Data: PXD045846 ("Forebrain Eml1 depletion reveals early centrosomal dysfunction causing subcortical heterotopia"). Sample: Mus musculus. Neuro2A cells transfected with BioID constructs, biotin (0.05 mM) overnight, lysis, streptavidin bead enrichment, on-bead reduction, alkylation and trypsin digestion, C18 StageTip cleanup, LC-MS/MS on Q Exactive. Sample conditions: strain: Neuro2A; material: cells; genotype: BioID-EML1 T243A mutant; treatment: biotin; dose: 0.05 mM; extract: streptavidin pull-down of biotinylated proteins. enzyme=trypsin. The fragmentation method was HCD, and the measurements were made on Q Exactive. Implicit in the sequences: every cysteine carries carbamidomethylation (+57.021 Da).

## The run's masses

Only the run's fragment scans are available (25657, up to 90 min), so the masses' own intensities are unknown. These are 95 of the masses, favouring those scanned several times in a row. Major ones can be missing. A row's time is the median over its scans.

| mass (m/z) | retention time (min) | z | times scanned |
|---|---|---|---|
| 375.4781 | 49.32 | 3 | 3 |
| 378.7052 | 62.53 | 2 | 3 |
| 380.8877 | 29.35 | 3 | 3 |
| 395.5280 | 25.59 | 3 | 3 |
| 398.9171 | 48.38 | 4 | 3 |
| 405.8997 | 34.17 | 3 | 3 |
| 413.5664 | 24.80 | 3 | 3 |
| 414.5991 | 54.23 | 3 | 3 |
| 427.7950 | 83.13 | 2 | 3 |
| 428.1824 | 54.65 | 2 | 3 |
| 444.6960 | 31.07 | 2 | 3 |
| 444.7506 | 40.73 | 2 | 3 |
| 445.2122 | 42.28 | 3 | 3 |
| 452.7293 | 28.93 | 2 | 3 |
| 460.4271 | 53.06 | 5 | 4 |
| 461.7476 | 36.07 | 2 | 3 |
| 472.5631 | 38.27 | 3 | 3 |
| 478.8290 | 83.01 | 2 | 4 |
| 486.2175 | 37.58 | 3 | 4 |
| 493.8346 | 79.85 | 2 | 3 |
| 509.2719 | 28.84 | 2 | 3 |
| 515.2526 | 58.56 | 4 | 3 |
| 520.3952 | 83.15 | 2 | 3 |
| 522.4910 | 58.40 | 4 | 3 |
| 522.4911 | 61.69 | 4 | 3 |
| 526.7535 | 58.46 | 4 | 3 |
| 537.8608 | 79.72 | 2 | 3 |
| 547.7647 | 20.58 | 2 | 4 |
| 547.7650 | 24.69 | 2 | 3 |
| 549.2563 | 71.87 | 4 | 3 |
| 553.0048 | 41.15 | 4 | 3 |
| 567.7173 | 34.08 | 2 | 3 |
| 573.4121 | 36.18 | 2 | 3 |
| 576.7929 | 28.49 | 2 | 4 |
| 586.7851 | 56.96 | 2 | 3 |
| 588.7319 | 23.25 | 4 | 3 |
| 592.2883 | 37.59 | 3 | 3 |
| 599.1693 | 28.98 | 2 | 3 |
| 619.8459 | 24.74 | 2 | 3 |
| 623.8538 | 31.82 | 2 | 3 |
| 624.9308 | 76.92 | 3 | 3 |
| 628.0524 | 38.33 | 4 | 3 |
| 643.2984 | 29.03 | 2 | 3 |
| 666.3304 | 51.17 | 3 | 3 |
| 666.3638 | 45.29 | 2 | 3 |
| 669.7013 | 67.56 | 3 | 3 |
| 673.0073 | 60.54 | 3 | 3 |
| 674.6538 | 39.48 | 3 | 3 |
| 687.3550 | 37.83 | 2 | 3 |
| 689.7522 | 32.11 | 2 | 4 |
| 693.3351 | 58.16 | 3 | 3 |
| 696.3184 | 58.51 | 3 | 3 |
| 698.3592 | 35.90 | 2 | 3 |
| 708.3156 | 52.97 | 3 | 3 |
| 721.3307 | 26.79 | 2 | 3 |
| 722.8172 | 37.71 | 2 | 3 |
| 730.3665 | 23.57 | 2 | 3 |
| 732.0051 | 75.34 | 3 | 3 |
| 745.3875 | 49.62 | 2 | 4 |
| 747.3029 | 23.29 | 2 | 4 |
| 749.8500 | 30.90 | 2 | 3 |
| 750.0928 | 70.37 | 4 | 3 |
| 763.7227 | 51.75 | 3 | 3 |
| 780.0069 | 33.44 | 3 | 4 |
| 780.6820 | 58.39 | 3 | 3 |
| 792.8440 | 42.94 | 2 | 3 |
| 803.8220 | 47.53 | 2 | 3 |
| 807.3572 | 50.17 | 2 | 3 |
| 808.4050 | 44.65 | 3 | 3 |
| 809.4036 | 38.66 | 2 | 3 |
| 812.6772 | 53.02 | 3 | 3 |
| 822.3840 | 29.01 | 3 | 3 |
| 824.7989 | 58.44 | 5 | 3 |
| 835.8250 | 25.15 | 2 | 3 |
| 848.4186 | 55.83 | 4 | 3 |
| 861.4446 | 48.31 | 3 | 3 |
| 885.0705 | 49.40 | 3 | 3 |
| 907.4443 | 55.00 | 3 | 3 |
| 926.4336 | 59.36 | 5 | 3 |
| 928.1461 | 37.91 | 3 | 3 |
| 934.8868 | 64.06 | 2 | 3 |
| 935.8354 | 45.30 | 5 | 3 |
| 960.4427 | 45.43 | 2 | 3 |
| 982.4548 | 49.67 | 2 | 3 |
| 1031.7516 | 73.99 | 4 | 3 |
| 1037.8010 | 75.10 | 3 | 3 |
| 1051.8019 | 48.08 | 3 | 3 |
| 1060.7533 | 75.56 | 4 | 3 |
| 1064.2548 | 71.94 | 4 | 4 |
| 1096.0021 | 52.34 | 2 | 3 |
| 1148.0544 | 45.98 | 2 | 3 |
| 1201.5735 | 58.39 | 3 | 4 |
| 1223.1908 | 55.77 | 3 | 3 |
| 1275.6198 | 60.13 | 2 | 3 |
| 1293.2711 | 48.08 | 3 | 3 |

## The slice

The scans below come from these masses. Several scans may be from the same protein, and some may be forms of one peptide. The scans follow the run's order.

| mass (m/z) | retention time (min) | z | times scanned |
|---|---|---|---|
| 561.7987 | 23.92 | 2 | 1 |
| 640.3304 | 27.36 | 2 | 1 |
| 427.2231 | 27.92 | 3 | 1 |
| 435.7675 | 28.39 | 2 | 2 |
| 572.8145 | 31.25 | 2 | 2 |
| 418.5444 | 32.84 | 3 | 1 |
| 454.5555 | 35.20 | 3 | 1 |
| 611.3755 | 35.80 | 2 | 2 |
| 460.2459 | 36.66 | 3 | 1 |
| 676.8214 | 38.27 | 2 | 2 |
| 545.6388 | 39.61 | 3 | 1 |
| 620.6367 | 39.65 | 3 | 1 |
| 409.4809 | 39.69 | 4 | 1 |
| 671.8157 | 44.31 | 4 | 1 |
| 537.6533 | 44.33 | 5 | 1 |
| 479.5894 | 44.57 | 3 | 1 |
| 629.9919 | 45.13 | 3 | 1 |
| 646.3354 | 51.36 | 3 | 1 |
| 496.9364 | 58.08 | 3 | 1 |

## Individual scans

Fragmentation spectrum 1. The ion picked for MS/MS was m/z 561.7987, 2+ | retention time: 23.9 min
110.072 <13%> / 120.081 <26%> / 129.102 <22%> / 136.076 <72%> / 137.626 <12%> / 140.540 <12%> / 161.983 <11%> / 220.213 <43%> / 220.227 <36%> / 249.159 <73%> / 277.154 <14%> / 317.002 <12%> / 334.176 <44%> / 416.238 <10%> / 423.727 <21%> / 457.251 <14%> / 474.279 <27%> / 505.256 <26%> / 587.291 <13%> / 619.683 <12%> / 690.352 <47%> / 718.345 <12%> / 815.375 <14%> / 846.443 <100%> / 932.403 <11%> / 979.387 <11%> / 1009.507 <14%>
Matched peaks: y8 at 846.443; a2 at 249.159; immonium Y at 136.076; y6 at 690.352; b3 at 334.176; y4 at 474.279; y9 2+ at 505.256; y1-H2O at 129.102; y8 2+ at 423.727; b2 at 277.154; y9 at 1009.507; y4-NH3 at 457.251
Proposed peptide: IYGVTDNGRK
Est. probability: 0.99
Close rivals: none close

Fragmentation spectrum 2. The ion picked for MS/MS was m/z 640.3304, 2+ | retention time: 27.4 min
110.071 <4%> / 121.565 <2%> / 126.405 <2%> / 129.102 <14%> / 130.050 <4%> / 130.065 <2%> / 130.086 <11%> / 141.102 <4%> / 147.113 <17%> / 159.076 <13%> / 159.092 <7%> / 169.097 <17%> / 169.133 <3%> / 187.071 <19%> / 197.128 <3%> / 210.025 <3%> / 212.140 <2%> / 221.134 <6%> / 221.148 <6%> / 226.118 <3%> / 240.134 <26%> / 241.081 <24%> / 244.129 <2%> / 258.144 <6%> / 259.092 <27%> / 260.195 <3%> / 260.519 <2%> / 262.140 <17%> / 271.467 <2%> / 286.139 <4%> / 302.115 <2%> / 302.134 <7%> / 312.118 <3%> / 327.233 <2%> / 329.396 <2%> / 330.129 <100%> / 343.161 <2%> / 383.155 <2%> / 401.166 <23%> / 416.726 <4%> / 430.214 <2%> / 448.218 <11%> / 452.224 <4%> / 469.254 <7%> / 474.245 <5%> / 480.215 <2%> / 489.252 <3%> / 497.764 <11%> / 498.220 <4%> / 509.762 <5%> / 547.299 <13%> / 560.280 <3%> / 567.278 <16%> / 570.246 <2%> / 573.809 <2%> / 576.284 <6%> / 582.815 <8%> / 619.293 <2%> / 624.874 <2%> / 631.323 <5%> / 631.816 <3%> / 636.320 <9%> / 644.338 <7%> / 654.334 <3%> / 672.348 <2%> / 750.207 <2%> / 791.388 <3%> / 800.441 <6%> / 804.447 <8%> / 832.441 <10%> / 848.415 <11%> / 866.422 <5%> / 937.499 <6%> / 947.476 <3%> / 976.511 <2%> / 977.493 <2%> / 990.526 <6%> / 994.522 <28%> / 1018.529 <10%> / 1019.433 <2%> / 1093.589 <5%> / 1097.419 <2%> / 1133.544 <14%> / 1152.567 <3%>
Matched peaks: y8 at 994.522; b2 at 187.071; y1 at 147.113; y2 at 262.140; b10 2+ at 567.278; y1-H2O at 129.102; b10 at 1133.544; y9 2+ at 547.299; a2 at 159.076; y3 at 448.218; y8 2+ at 497.764; y1-NH3 at 130.086; b8 at 832.441; b9 at 1018.529; b6 at 636.320; y10 2+ at 582.815; a8 at 804.447; y7 2+ at 469.254; y5 at 644.338; immonium W at 159.092; a9 at 990.526; y7 at 937.499; y6 at 800.441; a3 at 258.144; parent-H2O 2+ at 631.323; y9 at 1093.589; b9 2+ at 509.762; b3 at 286.139; a5 at 452.224; b8 2+ at 416.726; immonium H at 110.071; int PV at 197.128; y8-NH3 2+ at 489.252; int PV-CO at 169.133; parent-NH3 2+ at 631.816; b5 at 480.215; y8-H2O at 976.511; b6-NH3 at 619.293; y2-H2O at 244.129; b4 at 343.161; y10-H2O 2+ at 573.809; int WD at 302.115; y8-NH3 at 977.493
Proposed peptide: DAVGHRPVWDK
Est. probability: 0.99
Close rivals: none close

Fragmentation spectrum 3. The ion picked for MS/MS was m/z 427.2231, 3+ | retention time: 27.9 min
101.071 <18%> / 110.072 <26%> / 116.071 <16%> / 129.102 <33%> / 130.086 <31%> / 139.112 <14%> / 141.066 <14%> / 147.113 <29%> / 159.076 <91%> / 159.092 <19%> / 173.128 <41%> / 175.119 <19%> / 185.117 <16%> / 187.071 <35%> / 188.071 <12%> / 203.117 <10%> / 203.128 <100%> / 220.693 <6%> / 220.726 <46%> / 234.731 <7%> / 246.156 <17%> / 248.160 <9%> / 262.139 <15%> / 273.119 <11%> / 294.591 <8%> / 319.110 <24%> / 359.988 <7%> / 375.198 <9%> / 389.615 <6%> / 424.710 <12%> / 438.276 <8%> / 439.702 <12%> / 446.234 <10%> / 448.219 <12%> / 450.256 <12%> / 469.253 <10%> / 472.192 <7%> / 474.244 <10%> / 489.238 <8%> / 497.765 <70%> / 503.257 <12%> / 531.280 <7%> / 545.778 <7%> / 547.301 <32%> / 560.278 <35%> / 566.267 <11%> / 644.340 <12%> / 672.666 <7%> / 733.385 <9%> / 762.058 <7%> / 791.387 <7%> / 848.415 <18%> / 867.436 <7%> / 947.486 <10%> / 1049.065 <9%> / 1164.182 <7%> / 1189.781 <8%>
Same neutral mass as scan 2, in a different charge state. Shared peaks include scan 2's b2, y1, y2, y3, y5, y7 2+, y8 2+ and y9 2+.
Matched peaks: a2 at 159.076; y8 2+ at 497.765; b2 at 187.071; y1-H2O at 129.102; y9 2+ at 547.301; y1-NH3 at 130.086; y1 at 147.113; immonium H at 110.072; immonium W at 159.092; y2 at 262.139; int VGHR at 450.256; y3 at 448.219; y5 at 644.340; y7 2+ at 469.253
Proposed peptide: DAVGHRPVWDK
Est. probability: 0.99
Close rivals: none close

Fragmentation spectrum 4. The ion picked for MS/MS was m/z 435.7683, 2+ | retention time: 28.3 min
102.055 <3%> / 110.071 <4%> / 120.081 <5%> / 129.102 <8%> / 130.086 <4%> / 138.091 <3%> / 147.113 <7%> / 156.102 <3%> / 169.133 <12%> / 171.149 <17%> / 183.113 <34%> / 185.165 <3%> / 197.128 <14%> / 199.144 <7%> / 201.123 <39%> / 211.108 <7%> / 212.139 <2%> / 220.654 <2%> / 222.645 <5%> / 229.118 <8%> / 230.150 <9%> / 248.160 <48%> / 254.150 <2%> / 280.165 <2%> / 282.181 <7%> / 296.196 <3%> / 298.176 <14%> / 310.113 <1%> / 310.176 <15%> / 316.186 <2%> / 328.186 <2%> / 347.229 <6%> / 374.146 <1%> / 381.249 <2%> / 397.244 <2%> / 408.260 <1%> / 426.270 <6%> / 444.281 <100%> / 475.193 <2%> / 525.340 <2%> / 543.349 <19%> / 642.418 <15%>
Matched peaks: y4 at 444.281; y2 at 248.160; a2 at 201.123; y5 at 543.349; int VV-CO at 171.149; b3-H2O at 310.176; y6 at 642.418; int VP at 197.128; int PVT at 298.176; int VP-CO at 169.133; y2-H2O at 230.150; y1-H2O at 129.102; b2 at 229.118; y1 at 147.113; int VV at 199.144; b2-H2O at 211.108; y4-H2O at 426.270; y3 at 347.229; y4 2+ at 222.645; y1-NH3 at 130.086; int VVP at 296.196; a1 at 102.055; int PVT-H2O at 280.165; y5-H2O at 525.340; b3 at 328.186; int VPVT at 397.244
Proposed peptide: EVVVPVTK
Est. probability: 0.99
Close rivals: none close

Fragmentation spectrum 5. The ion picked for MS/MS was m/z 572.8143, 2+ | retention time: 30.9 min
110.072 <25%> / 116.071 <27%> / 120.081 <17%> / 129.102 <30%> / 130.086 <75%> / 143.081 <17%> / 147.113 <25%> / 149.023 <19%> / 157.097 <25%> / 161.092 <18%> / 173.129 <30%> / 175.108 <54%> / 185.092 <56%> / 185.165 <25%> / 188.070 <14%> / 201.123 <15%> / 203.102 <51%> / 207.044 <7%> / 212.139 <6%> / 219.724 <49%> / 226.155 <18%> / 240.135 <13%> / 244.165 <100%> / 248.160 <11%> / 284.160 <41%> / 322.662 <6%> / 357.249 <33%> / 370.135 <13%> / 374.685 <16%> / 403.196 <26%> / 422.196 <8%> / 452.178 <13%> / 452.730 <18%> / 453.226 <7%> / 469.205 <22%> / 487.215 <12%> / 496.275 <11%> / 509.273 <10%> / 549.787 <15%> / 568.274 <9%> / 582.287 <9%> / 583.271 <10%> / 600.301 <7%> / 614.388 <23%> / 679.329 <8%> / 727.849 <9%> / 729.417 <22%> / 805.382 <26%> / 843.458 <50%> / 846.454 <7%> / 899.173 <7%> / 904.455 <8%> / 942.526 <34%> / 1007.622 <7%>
Matched peaks: y2 at 244.165; y1-NH3 at 130.086; b2-H2O at 185.092; a2 at 175.108; b2 at 203.102; y8 at 843.458; b3-H2O at 284.160; y9 at 942.526; y3 at 357.249; int TV-CO at 173.129; y1-H2O at 129.102; y1 at 147.113; y6 at 614.388; y7 at 729.417; y2-H2O at 226.155; int TV at 201.123
Proposed peptide: TTVNN[Deamidated]GTVLPK
Est. probability: 0.98
Close rivals: none close

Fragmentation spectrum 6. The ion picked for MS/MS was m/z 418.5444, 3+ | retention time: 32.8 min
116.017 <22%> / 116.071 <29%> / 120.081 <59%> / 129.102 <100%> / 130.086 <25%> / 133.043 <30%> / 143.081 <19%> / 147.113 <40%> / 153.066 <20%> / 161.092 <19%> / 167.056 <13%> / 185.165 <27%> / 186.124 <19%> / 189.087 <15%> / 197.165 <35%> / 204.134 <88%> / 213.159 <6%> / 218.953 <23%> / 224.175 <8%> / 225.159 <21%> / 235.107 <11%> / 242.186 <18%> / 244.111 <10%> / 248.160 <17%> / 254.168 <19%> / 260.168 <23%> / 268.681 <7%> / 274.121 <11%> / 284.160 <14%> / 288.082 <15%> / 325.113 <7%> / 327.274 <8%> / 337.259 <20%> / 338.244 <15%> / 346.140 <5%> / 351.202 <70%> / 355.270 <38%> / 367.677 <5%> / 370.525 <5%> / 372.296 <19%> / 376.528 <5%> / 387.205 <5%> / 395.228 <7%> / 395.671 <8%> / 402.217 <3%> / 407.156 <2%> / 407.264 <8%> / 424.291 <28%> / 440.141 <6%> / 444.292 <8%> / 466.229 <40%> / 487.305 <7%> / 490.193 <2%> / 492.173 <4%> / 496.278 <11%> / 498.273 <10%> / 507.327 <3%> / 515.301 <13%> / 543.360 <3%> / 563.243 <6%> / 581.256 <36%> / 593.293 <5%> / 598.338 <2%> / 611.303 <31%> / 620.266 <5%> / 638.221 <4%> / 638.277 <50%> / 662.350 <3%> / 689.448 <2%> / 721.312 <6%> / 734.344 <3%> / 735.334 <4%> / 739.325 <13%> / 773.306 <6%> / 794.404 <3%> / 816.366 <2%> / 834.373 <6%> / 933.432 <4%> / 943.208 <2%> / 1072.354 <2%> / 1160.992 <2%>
Matched peaks: y1-H2O at 129.102; y2 at 204.134; y3 at 351.202; immonium F at 120.081; y6 at 638.277; y4 at 466.229; y1 at 147.113; b3 at 355.270; y5 at 581.256; immonium C(cam) at 133.043; y1-NH3 at 130.086; b2-NH3 at 225.159; b3-H2O at 337.259; y2-H2O at 186.124; b2 at 242.186; int GDD at 288.082; b3-NH3 at 338.244; y7 at 739.325; b4 at 515.301; int LC at 274.121; b4-NH3 at 498.273; a3 at 327.274; b2-H2O at 224.175; a4 at 487.305; y5-H2O at 563.243; y7-H2O at 721.312; y6-H2O at 620.266; int LLC at 387.205; b5-H2O at 598.338
Proposed peptide: KLLCTGDDFGK
Est. probability: 0.99
Close rivals: none close

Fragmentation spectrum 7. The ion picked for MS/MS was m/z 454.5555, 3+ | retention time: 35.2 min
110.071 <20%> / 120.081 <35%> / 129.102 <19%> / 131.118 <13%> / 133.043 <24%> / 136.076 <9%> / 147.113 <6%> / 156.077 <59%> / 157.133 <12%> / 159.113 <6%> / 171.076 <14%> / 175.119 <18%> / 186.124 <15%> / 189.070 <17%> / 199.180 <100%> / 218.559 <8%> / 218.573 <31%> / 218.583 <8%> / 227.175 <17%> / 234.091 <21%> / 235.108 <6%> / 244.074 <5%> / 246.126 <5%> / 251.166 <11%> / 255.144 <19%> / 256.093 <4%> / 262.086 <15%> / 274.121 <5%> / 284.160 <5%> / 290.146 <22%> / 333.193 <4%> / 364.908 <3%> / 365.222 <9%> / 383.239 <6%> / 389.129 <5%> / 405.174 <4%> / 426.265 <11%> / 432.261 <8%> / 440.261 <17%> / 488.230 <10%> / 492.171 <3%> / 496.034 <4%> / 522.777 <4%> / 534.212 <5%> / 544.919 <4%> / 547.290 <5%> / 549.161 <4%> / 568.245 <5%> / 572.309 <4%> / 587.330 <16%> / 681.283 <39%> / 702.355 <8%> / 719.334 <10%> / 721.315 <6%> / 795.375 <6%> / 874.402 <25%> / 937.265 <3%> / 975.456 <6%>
Matched peaks: a2 at 199.180; y1 at 156.077; immonium F at 120.081; y8 at 874.402; immonium C(cam) at 133.043; int CT-CO at 234.091; immonium H at 110.071; y2 at 255.144; y4 at 440.261; b2 at 227.175; y5 at 587.330; int GK at 186.124; int CT at 262.086; y9 2+ at 488.230; int FGKV at 432.261; y6 at 702.355; y3 at 383.239; y9 at 975.456; int TGDD at 389.129; y10 2+ at 568.245; int LC at 274.121; int LC-CO at 246.126; int CT-H2O at 244.074; int FGK at 333.193
Proposed peptide: LLCTGDDFGKVH
Est. probability: 0.99
Close rivals: none close

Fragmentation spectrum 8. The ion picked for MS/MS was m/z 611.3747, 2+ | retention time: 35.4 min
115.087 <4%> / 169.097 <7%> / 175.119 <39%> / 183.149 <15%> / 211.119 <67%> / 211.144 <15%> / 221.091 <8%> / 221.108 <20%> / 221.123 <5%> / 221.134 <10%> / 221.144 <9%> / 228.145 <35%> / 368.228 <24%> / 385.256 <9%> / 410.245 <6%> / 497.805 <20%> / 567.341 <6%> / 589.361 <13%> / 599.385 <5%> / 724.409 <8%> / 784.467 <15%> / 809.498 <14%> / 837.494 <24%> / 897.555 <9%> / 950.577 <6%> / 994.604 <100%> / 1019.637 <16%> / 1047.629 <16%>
Matched peaks: y9 at 994.604; b2-NH3 at 211.119; y1 at 175.119; b2 at 228.145; b8 at 837.494; y3-NH3 at 368.228; y9 2+ at 497.805; a10 at 1019.637; b10 at 1047.629; y7 at 784.467; int PL at 211.144; int PL-CO at 183.149; a8 at 809.498; y3 at 385.256; y8 at 897.555; b7 at 724.409; y10-NH3 2+ at 567.341; b8-H2O 2+ at 410.245; y5 at 599.385
Proposed peptide: ARPLGQTLPLR
Est. probability: 0.99
Close rivals: none close

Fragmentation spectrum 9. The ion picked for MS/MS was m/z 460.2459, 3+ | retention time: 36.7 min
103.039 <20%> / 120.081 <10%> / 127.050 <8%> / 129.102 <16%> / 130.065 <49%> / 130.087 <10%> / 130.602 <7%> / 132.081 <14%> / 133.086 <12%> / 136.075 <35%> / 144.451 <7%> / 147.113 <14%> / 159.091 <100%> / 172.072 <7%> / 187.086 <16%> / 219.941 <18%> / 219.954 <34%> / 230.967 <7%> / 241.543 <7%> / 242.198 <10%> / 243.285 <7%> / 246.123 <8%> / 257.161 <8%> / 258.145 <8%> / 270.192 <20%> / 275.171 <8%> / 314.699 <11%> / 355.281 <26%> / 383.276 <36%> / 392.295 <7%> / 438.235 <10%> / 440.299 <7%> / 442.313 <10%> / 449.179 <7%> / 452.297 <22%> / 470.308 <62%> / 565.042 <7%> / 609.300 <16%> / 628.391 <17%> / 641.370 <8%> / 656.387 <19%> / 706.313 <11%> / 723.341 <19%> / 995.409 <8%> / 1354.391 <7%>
Matched peaks: immonium W at 159.091; b4 at 470.308; b3 at 383.276; immonium Y at 136.075; a3 at 355.281; b4-H2O at 452.297; b2 at 270.192; y6 at 723.341; b5 at 656.387; a5 at 628.391; y5 at 609.300; y1-H2O at 129.102; y1 at 147.113; y6-NH3 at 706.313; y3 at 438.235; a4 at 442.313; y1-NH3 at 130.087; a2 at 242.198; y2-H2O at 257.161; y2-NH3 at 258.145; y2 at 275.171; int NG at 172.072; int NGNY at 449.179
Proposed peptide: RLISWNGNYQK
Est. probability: 0.99
Close rivals: none close

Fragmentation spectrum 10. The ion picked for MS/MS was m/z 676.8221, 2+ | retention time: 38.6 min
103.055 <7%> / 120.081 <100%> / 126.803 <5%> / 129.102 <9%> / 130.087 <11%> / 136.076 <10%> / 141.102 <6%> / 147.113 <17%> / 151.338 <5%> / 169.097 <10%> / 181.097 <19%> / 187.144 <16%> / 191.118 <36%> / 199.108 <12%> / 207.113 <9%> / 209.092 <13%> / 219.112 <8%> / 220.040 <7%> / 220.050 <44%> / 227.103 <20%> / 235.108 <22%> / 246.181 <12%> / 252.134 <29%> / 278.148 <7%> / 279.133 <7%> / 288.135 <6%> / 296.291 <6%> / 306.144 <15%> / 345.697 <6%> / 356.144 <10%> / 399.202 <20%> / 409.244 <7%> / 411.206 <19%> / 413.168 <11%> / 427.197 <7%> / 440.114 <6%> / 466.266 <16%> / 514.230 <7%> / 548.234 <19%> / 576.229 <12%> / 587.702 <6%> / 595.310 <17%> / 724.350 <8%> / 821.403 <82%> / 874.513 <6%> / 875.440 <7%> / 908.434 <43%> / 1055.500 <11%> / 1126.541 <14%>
Matched peaks: immonium F at 120.081; y7 at 821.403; y8 at 908.434; int AF-CO at 191.118; int FS at 235.108; b2 at 227.103; y7 2+ at 411.206; y5 at 595.310; y1 at 147.113; y4 at 466.266; int AFS at 306.144; y10 at 1126.541; b2-H2O at 209.092; a2 at 199.108; y2 at 246.181; int PEEGY at 576.229; y9 at 1055.500; y1-NH3 at 130.087; int PEEG at 413.168; immonium Y at 136.076; int PA at 169.097; int PEE at 356.144; int FS-CO at 207.113; y1-H2O at 129.102; y6 at 724.350; int AF at 219.112; y3 at 409.244; b5-H2O at 514.230; b4-H2O at 427.197; int AFS-H2O at 288.135; int PA-CO at 141.102
Proposed peptide: EPAFSPEEGYVK
Est. probability: 0.99
Close rivals: none close

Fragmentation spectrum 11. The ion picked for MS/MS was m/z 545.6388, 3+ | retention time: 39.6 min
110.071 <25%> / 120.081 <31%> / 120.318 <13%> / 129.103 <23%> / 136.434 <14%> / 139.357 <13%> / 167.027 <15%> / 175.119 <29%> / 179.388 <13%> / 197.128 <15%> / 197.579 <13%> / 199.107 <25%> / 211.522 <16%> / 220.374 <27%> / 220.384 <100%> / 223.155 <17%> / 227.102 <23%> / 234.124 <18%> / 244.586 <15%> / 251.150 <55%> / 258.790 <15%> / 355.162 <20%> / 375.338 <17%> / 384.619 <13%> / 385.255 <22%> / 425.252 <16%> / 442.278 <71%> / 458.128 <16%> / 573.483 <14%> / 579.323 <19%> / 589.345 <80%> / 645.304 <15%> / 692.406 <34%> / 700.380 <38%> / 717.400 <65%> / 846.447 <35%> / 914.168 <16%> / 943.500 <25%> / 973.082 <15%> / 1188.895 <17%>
Matched peaks: y5 at 589.345; y4 at 442.278; y6 at 717.400; b2 at 251.150; y6-NH3 at 700.380; y7 at 846.447; b6 at 692.406; immonium F at 120.081; y1 at 175.119; immonium H at 110.071; int PE-CO at 199.107; y8 at 943.500; int PE at 227.102; y3 at 385.255; int PEQ at 355.162; b5 at 579.323; a2 at 223.155; y4-NH3 at 425.252
Proposed peptide: LHKAEIPEQFGPIR
Est. probability: 0.99
Close rivals: none close

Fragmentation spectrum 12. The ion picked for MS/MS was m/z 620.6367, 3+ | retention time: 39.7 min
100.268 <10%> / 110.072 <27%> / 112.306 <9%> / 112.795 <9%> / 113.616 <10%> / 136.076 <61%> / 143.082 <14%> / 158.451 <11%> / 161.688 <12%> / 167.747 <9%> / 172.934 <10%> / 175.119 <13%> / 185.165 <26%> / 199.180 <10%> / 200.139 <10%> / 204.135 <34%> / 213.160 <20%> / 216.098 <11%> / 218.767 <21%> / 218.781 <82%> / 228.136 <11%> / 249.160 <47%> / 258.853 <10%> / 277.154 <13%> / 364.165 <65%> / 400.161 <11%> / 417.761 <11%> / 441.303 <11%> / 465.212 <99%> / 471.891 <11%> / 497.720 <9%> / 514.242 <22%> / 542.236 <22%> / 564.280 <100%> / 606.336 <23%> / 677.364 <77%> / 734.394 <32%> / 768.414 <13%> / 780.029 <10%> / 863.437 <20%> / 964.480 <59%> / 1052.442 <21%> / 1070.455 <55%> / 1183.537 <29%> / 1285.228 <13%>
Matched peaks: y5 at 564.280; y4 at 465.212; y6 at 677.364; y3 at 364.165; b10 at 1070.455; y2 at 204.135; b11 at 1183.537; immonium H at 110.072; int IV-CO at 185.165; a5 at 514.242; b5 at 542.236; b10-H2O at 1052.442; int IV at 213.160; b2 at 143.082; int NI at 228.136; int DFH at 400.161; int TN at 216.098; int NI-CO at 200.139
Proposed peptide: AADFHPTDTNIIVTCGK
Est. probability: 0.99
Close rivals: none close

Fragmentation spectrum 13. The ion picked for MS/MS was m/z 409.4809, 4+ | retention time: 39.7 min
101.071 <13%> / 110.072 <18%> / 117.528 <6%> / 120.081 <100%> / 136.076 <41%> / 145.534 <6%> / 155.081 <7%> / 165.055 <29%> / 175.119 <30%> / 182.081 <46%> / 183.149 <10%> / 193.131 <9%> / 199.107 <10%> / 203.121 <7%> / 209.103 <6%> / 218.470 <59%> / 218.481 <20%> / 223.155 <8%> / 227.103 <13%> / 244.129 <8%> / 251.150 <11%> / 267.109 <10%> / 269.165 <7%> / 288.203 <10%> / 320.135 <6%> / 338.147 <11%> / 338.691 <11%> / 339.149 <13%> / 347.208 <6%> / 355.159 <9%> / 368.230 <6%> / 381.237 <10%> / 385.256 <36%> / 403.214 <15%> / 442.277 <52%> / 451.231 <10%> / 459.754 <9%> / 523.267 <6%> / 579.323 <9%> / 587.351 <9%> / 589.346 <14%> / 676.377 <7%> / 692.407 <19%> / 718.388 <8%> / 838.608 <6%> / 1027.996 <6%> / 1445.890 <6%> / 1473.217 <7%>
Same neutral mass as scan 11, at another charge and at about the same time. The peaks in common include that scan's b2, b5, b6, y1, y3, y4 and y5.
Matched peaks: immonium F at 120.081; y4 at 442.277; y3 at 385.256; y1 at 175.119; b6 at 692.407; immonium H at 110.072; y5 at 589.346; int PE at 227.103; immonium Q at 101.071; b2 at 251.150; int PE-CO at 199.107; y2 at 288.203; b5 at 579.323; int PEQ at 355.159; y3 2+ at 193.131; b8 2+ at 459.754; a2 at 223.155; int GP at 155.081; y3-NH3 at 368.230
Proposed peptide: LHKAEIPEQFGPIR
Est. probability: 0.99
Close rivals: none close

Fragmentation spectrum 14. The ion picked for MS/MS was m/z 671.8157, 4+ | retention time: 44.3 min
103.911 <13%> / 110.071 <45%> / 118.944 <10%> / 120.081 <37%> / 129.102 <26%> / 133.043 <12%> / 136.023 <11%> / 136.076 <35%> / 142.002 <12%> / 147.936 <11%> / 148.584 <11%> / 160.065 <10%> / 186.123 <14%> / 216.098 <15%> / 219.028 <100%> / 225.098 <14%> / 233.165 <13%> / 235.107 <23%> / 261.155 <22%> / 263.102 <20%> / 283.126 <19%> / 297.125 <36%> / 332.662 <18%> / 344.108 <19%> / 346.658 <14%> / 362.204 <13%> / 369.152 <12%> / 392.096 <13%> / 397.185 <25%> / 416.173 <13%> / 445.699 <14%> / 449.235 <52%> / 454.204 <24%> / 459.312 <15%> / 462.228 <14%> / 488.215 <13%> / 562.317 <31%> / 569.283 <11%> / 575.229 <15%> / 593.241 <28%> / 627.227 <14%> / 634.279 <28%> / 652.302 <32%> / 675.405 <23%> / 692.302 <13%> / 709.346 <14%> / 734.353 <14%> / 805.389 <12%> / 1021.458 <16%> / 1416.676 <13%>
Matched peaks: y5 at 449.235; immonium H at 110.071; immonium F at 120.081; b6 2+ at 297.125; y12 2+ at 652.302; y6 at 562.317; b6 at 593.241; y1-H2O at 129.102; b8 2+ at 397.185; b9 2+ at 454.204; y7 at 675.405; int DF-CO at 235.107; y3 at 261.155; int DF at 263.102; b6-H2O at 575.229; int TN at 216.098; y2-H2O at 186.123; int HS at 225.098; b7 2+ at 346.658; y13 at 1416.676; b7 at 692.302; y4 at 362.204; b4 at 369.152; immonium C(cam) at 133.043
Proposed peptide: SGHSSHVTNVDFLCEDSHLISTGGK
Est. probability: 0.99
Close rivals: none close

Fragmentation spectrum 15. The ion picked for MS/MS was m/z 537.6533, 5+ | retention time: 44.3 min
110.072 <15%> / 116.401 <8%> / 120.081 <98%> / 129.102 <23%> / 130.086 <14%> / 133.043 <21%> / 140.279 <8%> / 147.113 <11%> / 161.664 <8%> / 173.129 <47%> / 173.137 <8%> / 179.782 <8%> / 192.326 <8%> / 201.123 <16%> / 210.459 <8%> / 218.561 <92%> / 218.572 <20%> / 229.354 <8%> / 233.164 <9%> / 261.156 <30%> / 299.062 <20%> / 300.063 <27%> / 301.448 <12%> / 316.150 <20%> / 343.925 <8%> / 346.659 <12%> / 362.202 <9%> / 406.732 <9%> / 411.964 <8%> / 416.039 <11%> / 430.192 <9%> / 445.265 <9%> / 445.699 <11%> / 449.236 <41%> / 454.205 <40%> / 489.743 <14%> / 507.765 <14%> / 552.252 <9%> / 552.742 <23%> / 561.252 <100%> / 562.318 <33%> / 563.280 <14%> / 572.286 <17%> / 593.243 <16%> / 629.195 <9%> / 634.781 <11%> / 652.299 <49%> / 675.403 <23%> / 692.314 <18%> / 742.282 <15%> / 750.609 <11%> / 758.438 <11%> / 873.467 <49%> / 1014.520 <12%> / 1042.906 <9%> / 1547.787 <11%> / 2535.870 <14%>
Same neutral mass as scan 14, at another charge and at about the same time. The peaks in common include that scan's b7 2+, b9 2+, y3, y4, y5, y6, y7 and y12 2+.
Matched peaks: b11 2+ at 561.252; immonium F at 120.081; y12 2+ at 652.299; int VT-CO at 173.129; y5 at 449.236; b9 2+ at 454.205; y6 at 562.318; y3 at 261.156; y7 at 675.403; y1-H2O at 129.102; b11-NH3 2+ at 552.742; immonium C(cam) at 133.043; b7 at 692.314; y11 2+ at 572.286; int VT at 201.123; b6 at 593.243; immonium H at 110.072; y1-NH3 at 130.086; y11-H2O 2+ at 563.280; y10 2+ at 507.765; b7 2+ at 346.659; y10 at 1014.520; b12 2+ at 634.781; y1 at 147.113; int TNVD at 430.192; b11-H2O 2+ at 552.252; y8 2+ at 406.732; y4 at 362.202
Proposed peptide: SGHSSHVTNVDFLCEDSHLISTGGK
Est. probability: 0.99
Close rivals: none close

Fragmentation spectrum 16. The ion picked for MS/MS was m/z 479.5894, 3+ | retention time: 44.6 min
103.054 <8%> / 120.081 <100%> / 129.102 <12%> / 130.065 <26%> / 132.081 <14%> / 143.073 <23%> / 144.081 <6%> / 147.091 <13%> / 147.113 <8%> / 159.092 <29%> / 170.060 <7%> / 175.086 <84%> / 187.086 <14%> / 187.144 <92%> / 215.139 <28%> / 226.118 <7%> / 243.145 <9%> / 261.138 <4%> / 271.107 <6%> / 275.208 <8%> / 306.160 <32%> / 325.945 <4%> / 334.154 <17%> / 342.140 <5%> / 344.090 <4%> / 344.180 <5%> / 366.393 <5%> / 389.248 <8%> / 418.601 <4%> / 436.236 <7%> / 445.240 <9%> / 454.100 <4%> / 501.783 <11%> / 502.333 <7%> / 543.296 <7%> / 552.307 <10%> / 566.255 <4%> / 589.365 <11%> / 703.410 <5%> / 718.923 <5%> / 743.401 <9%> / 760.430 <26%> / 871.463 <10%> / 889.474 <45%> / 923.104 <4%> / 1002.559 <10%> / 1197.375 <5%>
Matched peaks: immonium F at 120.081; int TL-CO at 187.144; y8 at 889.474; a2 at 306.160; immonium W at 159.092; int TL at 215.139; y7 at 760.430; b2 at 334.154; y1-H2O at 129.102; y5 at 589.365; y9 2+ at 501.783; y9 at 1002.559; y8-H2O at 871.463; y10 2+ at 552.307; int NK at 243.145; y7-NH3 at 743.401; y8 2+ at 445.240; y3 at 389.248; y1 at 147.113; y2 at 275.208; y4 at 502.333; y10-H2O 2+ at 543.296; y8-H2O 2+ at 436.236; int TLE at 344.180; y6 at 703.410
Proposed peptide: FWTLEGNSLNKK
Est. probability: 0.99
Close rivals: none close

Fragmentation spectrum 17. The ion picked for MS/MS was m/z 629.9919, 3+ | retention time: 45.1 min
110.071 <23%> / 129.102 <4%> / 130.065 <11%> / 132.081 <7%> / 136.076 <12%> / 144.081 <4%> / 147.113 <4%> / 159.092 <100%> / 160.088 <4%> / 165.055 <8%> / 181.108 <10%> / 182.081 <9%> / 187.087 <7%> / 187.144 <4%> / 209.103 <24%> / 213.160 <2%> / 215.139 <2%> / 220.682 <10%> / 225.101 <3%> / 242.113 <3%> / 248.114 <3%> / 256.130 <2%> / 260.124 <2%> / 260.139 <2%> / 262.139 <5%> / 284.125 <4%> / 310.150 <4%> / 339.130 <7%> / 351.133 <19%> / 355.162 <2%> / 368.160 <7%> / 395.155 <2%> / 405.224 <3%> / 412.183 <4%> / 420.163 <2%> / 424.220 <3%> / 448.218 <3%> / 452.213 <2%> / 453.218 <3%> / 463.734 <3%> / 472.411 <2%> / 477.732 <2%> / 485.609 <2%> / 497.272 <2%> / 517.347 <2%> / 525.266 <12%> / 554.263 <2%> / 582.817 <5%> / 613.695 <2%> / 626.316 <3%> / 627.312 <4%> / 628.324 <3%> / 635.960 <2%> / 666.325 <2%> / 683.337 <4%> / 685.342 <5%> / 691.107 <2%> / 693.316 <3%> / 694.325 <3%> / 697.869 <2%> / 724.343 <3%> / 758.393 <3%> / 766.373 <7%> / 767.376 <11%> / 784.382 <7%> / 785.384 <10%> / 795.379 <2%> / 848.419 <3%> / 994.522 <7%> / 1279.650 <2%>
Compared with scan 3, the neutral mass is about 608.31 Da heavier. Shared peaks include that scan's y1, y2 and y3. Shifted by that mass: that scan's b2 to 795.379 (b7 here).
Matched peaks: immonium W at 159.092; b2 at 209.103; immonium H at 110.071; a2 at 181.108; y8 at 994.522; y2 at 262.139; y10 2+ at 582.817; int TL-CO at 187.144; y1-H2O at 129.102; b3 at 310.150; y1 at 147.113; y5-NH3 at 627.312; b6 at 724.343; b4-H2O at 405.224; y3 at 448.218; int TL at 215.139; y11 at 1279.650; b7 at 795.379
Proposed peptide: HATLWDAVGHRPVWDK
Est. probability: 0.99
Close rivals: none close

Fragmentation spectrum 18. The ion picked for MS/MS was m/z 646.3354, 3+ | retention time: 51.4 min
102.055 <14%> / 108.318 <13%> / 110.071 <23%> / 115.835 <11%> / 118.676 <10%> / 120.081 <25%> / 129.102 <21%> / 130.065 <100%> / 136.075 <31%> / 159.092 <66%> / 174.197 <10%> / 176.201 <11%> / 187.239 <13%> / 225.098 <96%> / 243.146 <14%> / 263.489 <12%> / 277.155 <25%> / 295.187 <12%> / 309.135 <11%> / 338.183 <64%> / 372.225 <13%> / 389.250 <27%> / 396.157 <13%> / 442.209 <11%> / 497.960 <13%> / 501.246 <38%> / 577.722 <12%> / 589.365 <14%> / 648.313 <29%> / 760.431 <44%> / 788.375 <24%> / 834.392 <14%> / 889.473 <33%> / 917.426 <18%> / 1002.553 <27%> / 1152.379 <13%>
Against scan 16, this peptide measures about 500.24 Da heavier. Recurring here: that scan's y3, y5, y7, y8 and y9. Moved by the same mass: scan 16's b2 to 834.392 (b6 here).
Matched peaks: b2 at 225.098; immonium W at 159.092; b3 at 338.183; y7 at 760.431; b4 at 501.246; y8 at 889.473; immonium Y at 136.075; b5 at 648.313; y9 at 1002.553; y3 at 389.250; immonium F at 120.081; int LY at 277.155; immonium H at 110.071; y1-H2O at 129.102; b7-H2O at 917.426; int NK at 243.146; immonium E at 102.055; y5 at 589.365; b6 at 834.392; y3-NH3 at 372.225; y5 2+ at 295.187
Proposed peptide: SHLYFWTLEGNSLNKK
Est. probability: 0.99
Close rivals: none close

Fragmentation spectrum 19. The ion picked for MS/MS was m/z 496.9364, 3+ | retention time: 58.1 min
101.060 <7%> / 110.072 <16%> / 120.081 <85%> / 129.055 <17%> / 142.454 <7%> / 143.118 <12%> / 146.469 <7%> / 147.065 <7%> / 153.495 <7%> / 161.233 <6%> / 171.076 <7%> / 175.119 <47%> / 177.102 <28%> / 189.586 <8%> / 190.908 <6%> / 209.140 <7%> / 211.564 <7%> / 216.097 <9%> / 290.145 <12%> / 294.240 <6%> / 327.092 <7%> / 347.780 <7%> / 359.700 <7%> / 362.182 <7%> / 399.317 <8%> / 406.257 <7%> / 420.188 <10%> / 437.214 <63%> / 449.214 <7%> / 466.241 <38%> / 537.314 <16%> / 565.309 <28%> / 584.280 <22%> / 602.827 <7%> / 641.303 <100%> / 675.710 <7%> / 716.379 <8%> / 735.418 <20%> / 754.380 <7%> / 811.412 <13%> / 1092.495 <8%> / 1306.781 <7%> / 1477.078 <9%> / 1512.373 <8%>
Matched peaks: y5 at 641.303; immonium F at 120.081; y3 at 437.214; y1 at 175.119; b4 at 466.241; b5 at 565.309; y4 at 584.280; b7 at 735.418; immonium H at 110.072; a5 at 537.314; y7 at 811.412; y2 at 290.145; y3-NH3 at 420.188; b2 at 216.097; b4-NH3 at 449.214; b7-NH3 2+ at 359.700; y6 at 754.380
Proposed peptide: NTLHVIGIGFFDR
Est. probability: 0.99
Close rivals: none close

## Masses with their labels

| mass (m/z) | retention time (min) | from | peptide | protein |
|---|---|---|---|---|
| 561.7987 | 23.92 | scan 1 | IYGVTDNGRK | Eml1 |
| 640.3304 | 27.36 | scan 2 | DAVGHRPVWDK | Eml1 |
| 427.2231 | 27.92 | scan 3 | DAVGHRPVWDK | Eml1 |
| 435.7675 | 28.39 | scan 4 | EVVVPVTK | Eml1 |
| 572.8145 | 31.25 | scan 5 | TTVNN[Deamidated]GTVLPK | Eml1 |
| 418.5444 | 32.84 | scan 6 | KLLCTGDDFGK | Eml1 |
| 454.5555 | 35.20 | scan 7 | LLCTGDDFGKVH | Eml1 |
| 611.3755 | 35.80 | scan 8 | ARPLGQTLPLR | Eml1 |
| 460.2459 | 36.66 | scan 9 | RLISWNGNYQK | Eml1 |
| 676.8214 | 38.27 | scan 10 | EPAFSPEEGYVK | Eml1 |
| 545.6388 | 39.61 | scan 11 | LHKAEIPEQFGPIR | Eml1 |
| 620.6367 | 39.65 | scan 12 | AADFHPTDTNIIVTCGK | Eml1 |
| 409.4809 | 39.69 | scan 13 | LHKAEIPEQFGPIR | Eml1 |
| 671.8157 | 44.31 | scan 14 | SGHSSHVTNVDFLCEDSHLISTGGK | Eml1 |
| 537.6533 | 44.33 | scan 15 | SGHSSHVTNVDFLCEDSHLISTGGK | Eml1 |
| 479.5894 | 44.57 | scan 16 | FWTLEGNSLNKK | Eml1 |
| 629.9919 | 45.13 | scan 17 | HATLWDAVGHRPVWDK | Eml1 |
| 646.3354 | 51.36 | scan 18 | SHLYFWTLEGNSLNKK | Eml1 |
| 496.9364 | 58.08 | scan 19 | NTLHVIGIGFFDR | Eml1 |

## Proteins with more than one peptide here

- Scans 1, 2, 3, 4, 5, 6, 7, 8, 9, 10, 11, 12, 13, 14, 15, 16, 17, 18 and 19: 16 peptides of Echinoderm microtubule-associated protein-like 1 (Eml1, Q05BC3). These scans cover residues 84-105, 120-127, 176-187, 313-325, 375-407, 482-506, 565-580, 651-660, 751-763 and 780-804 of its 814 residues.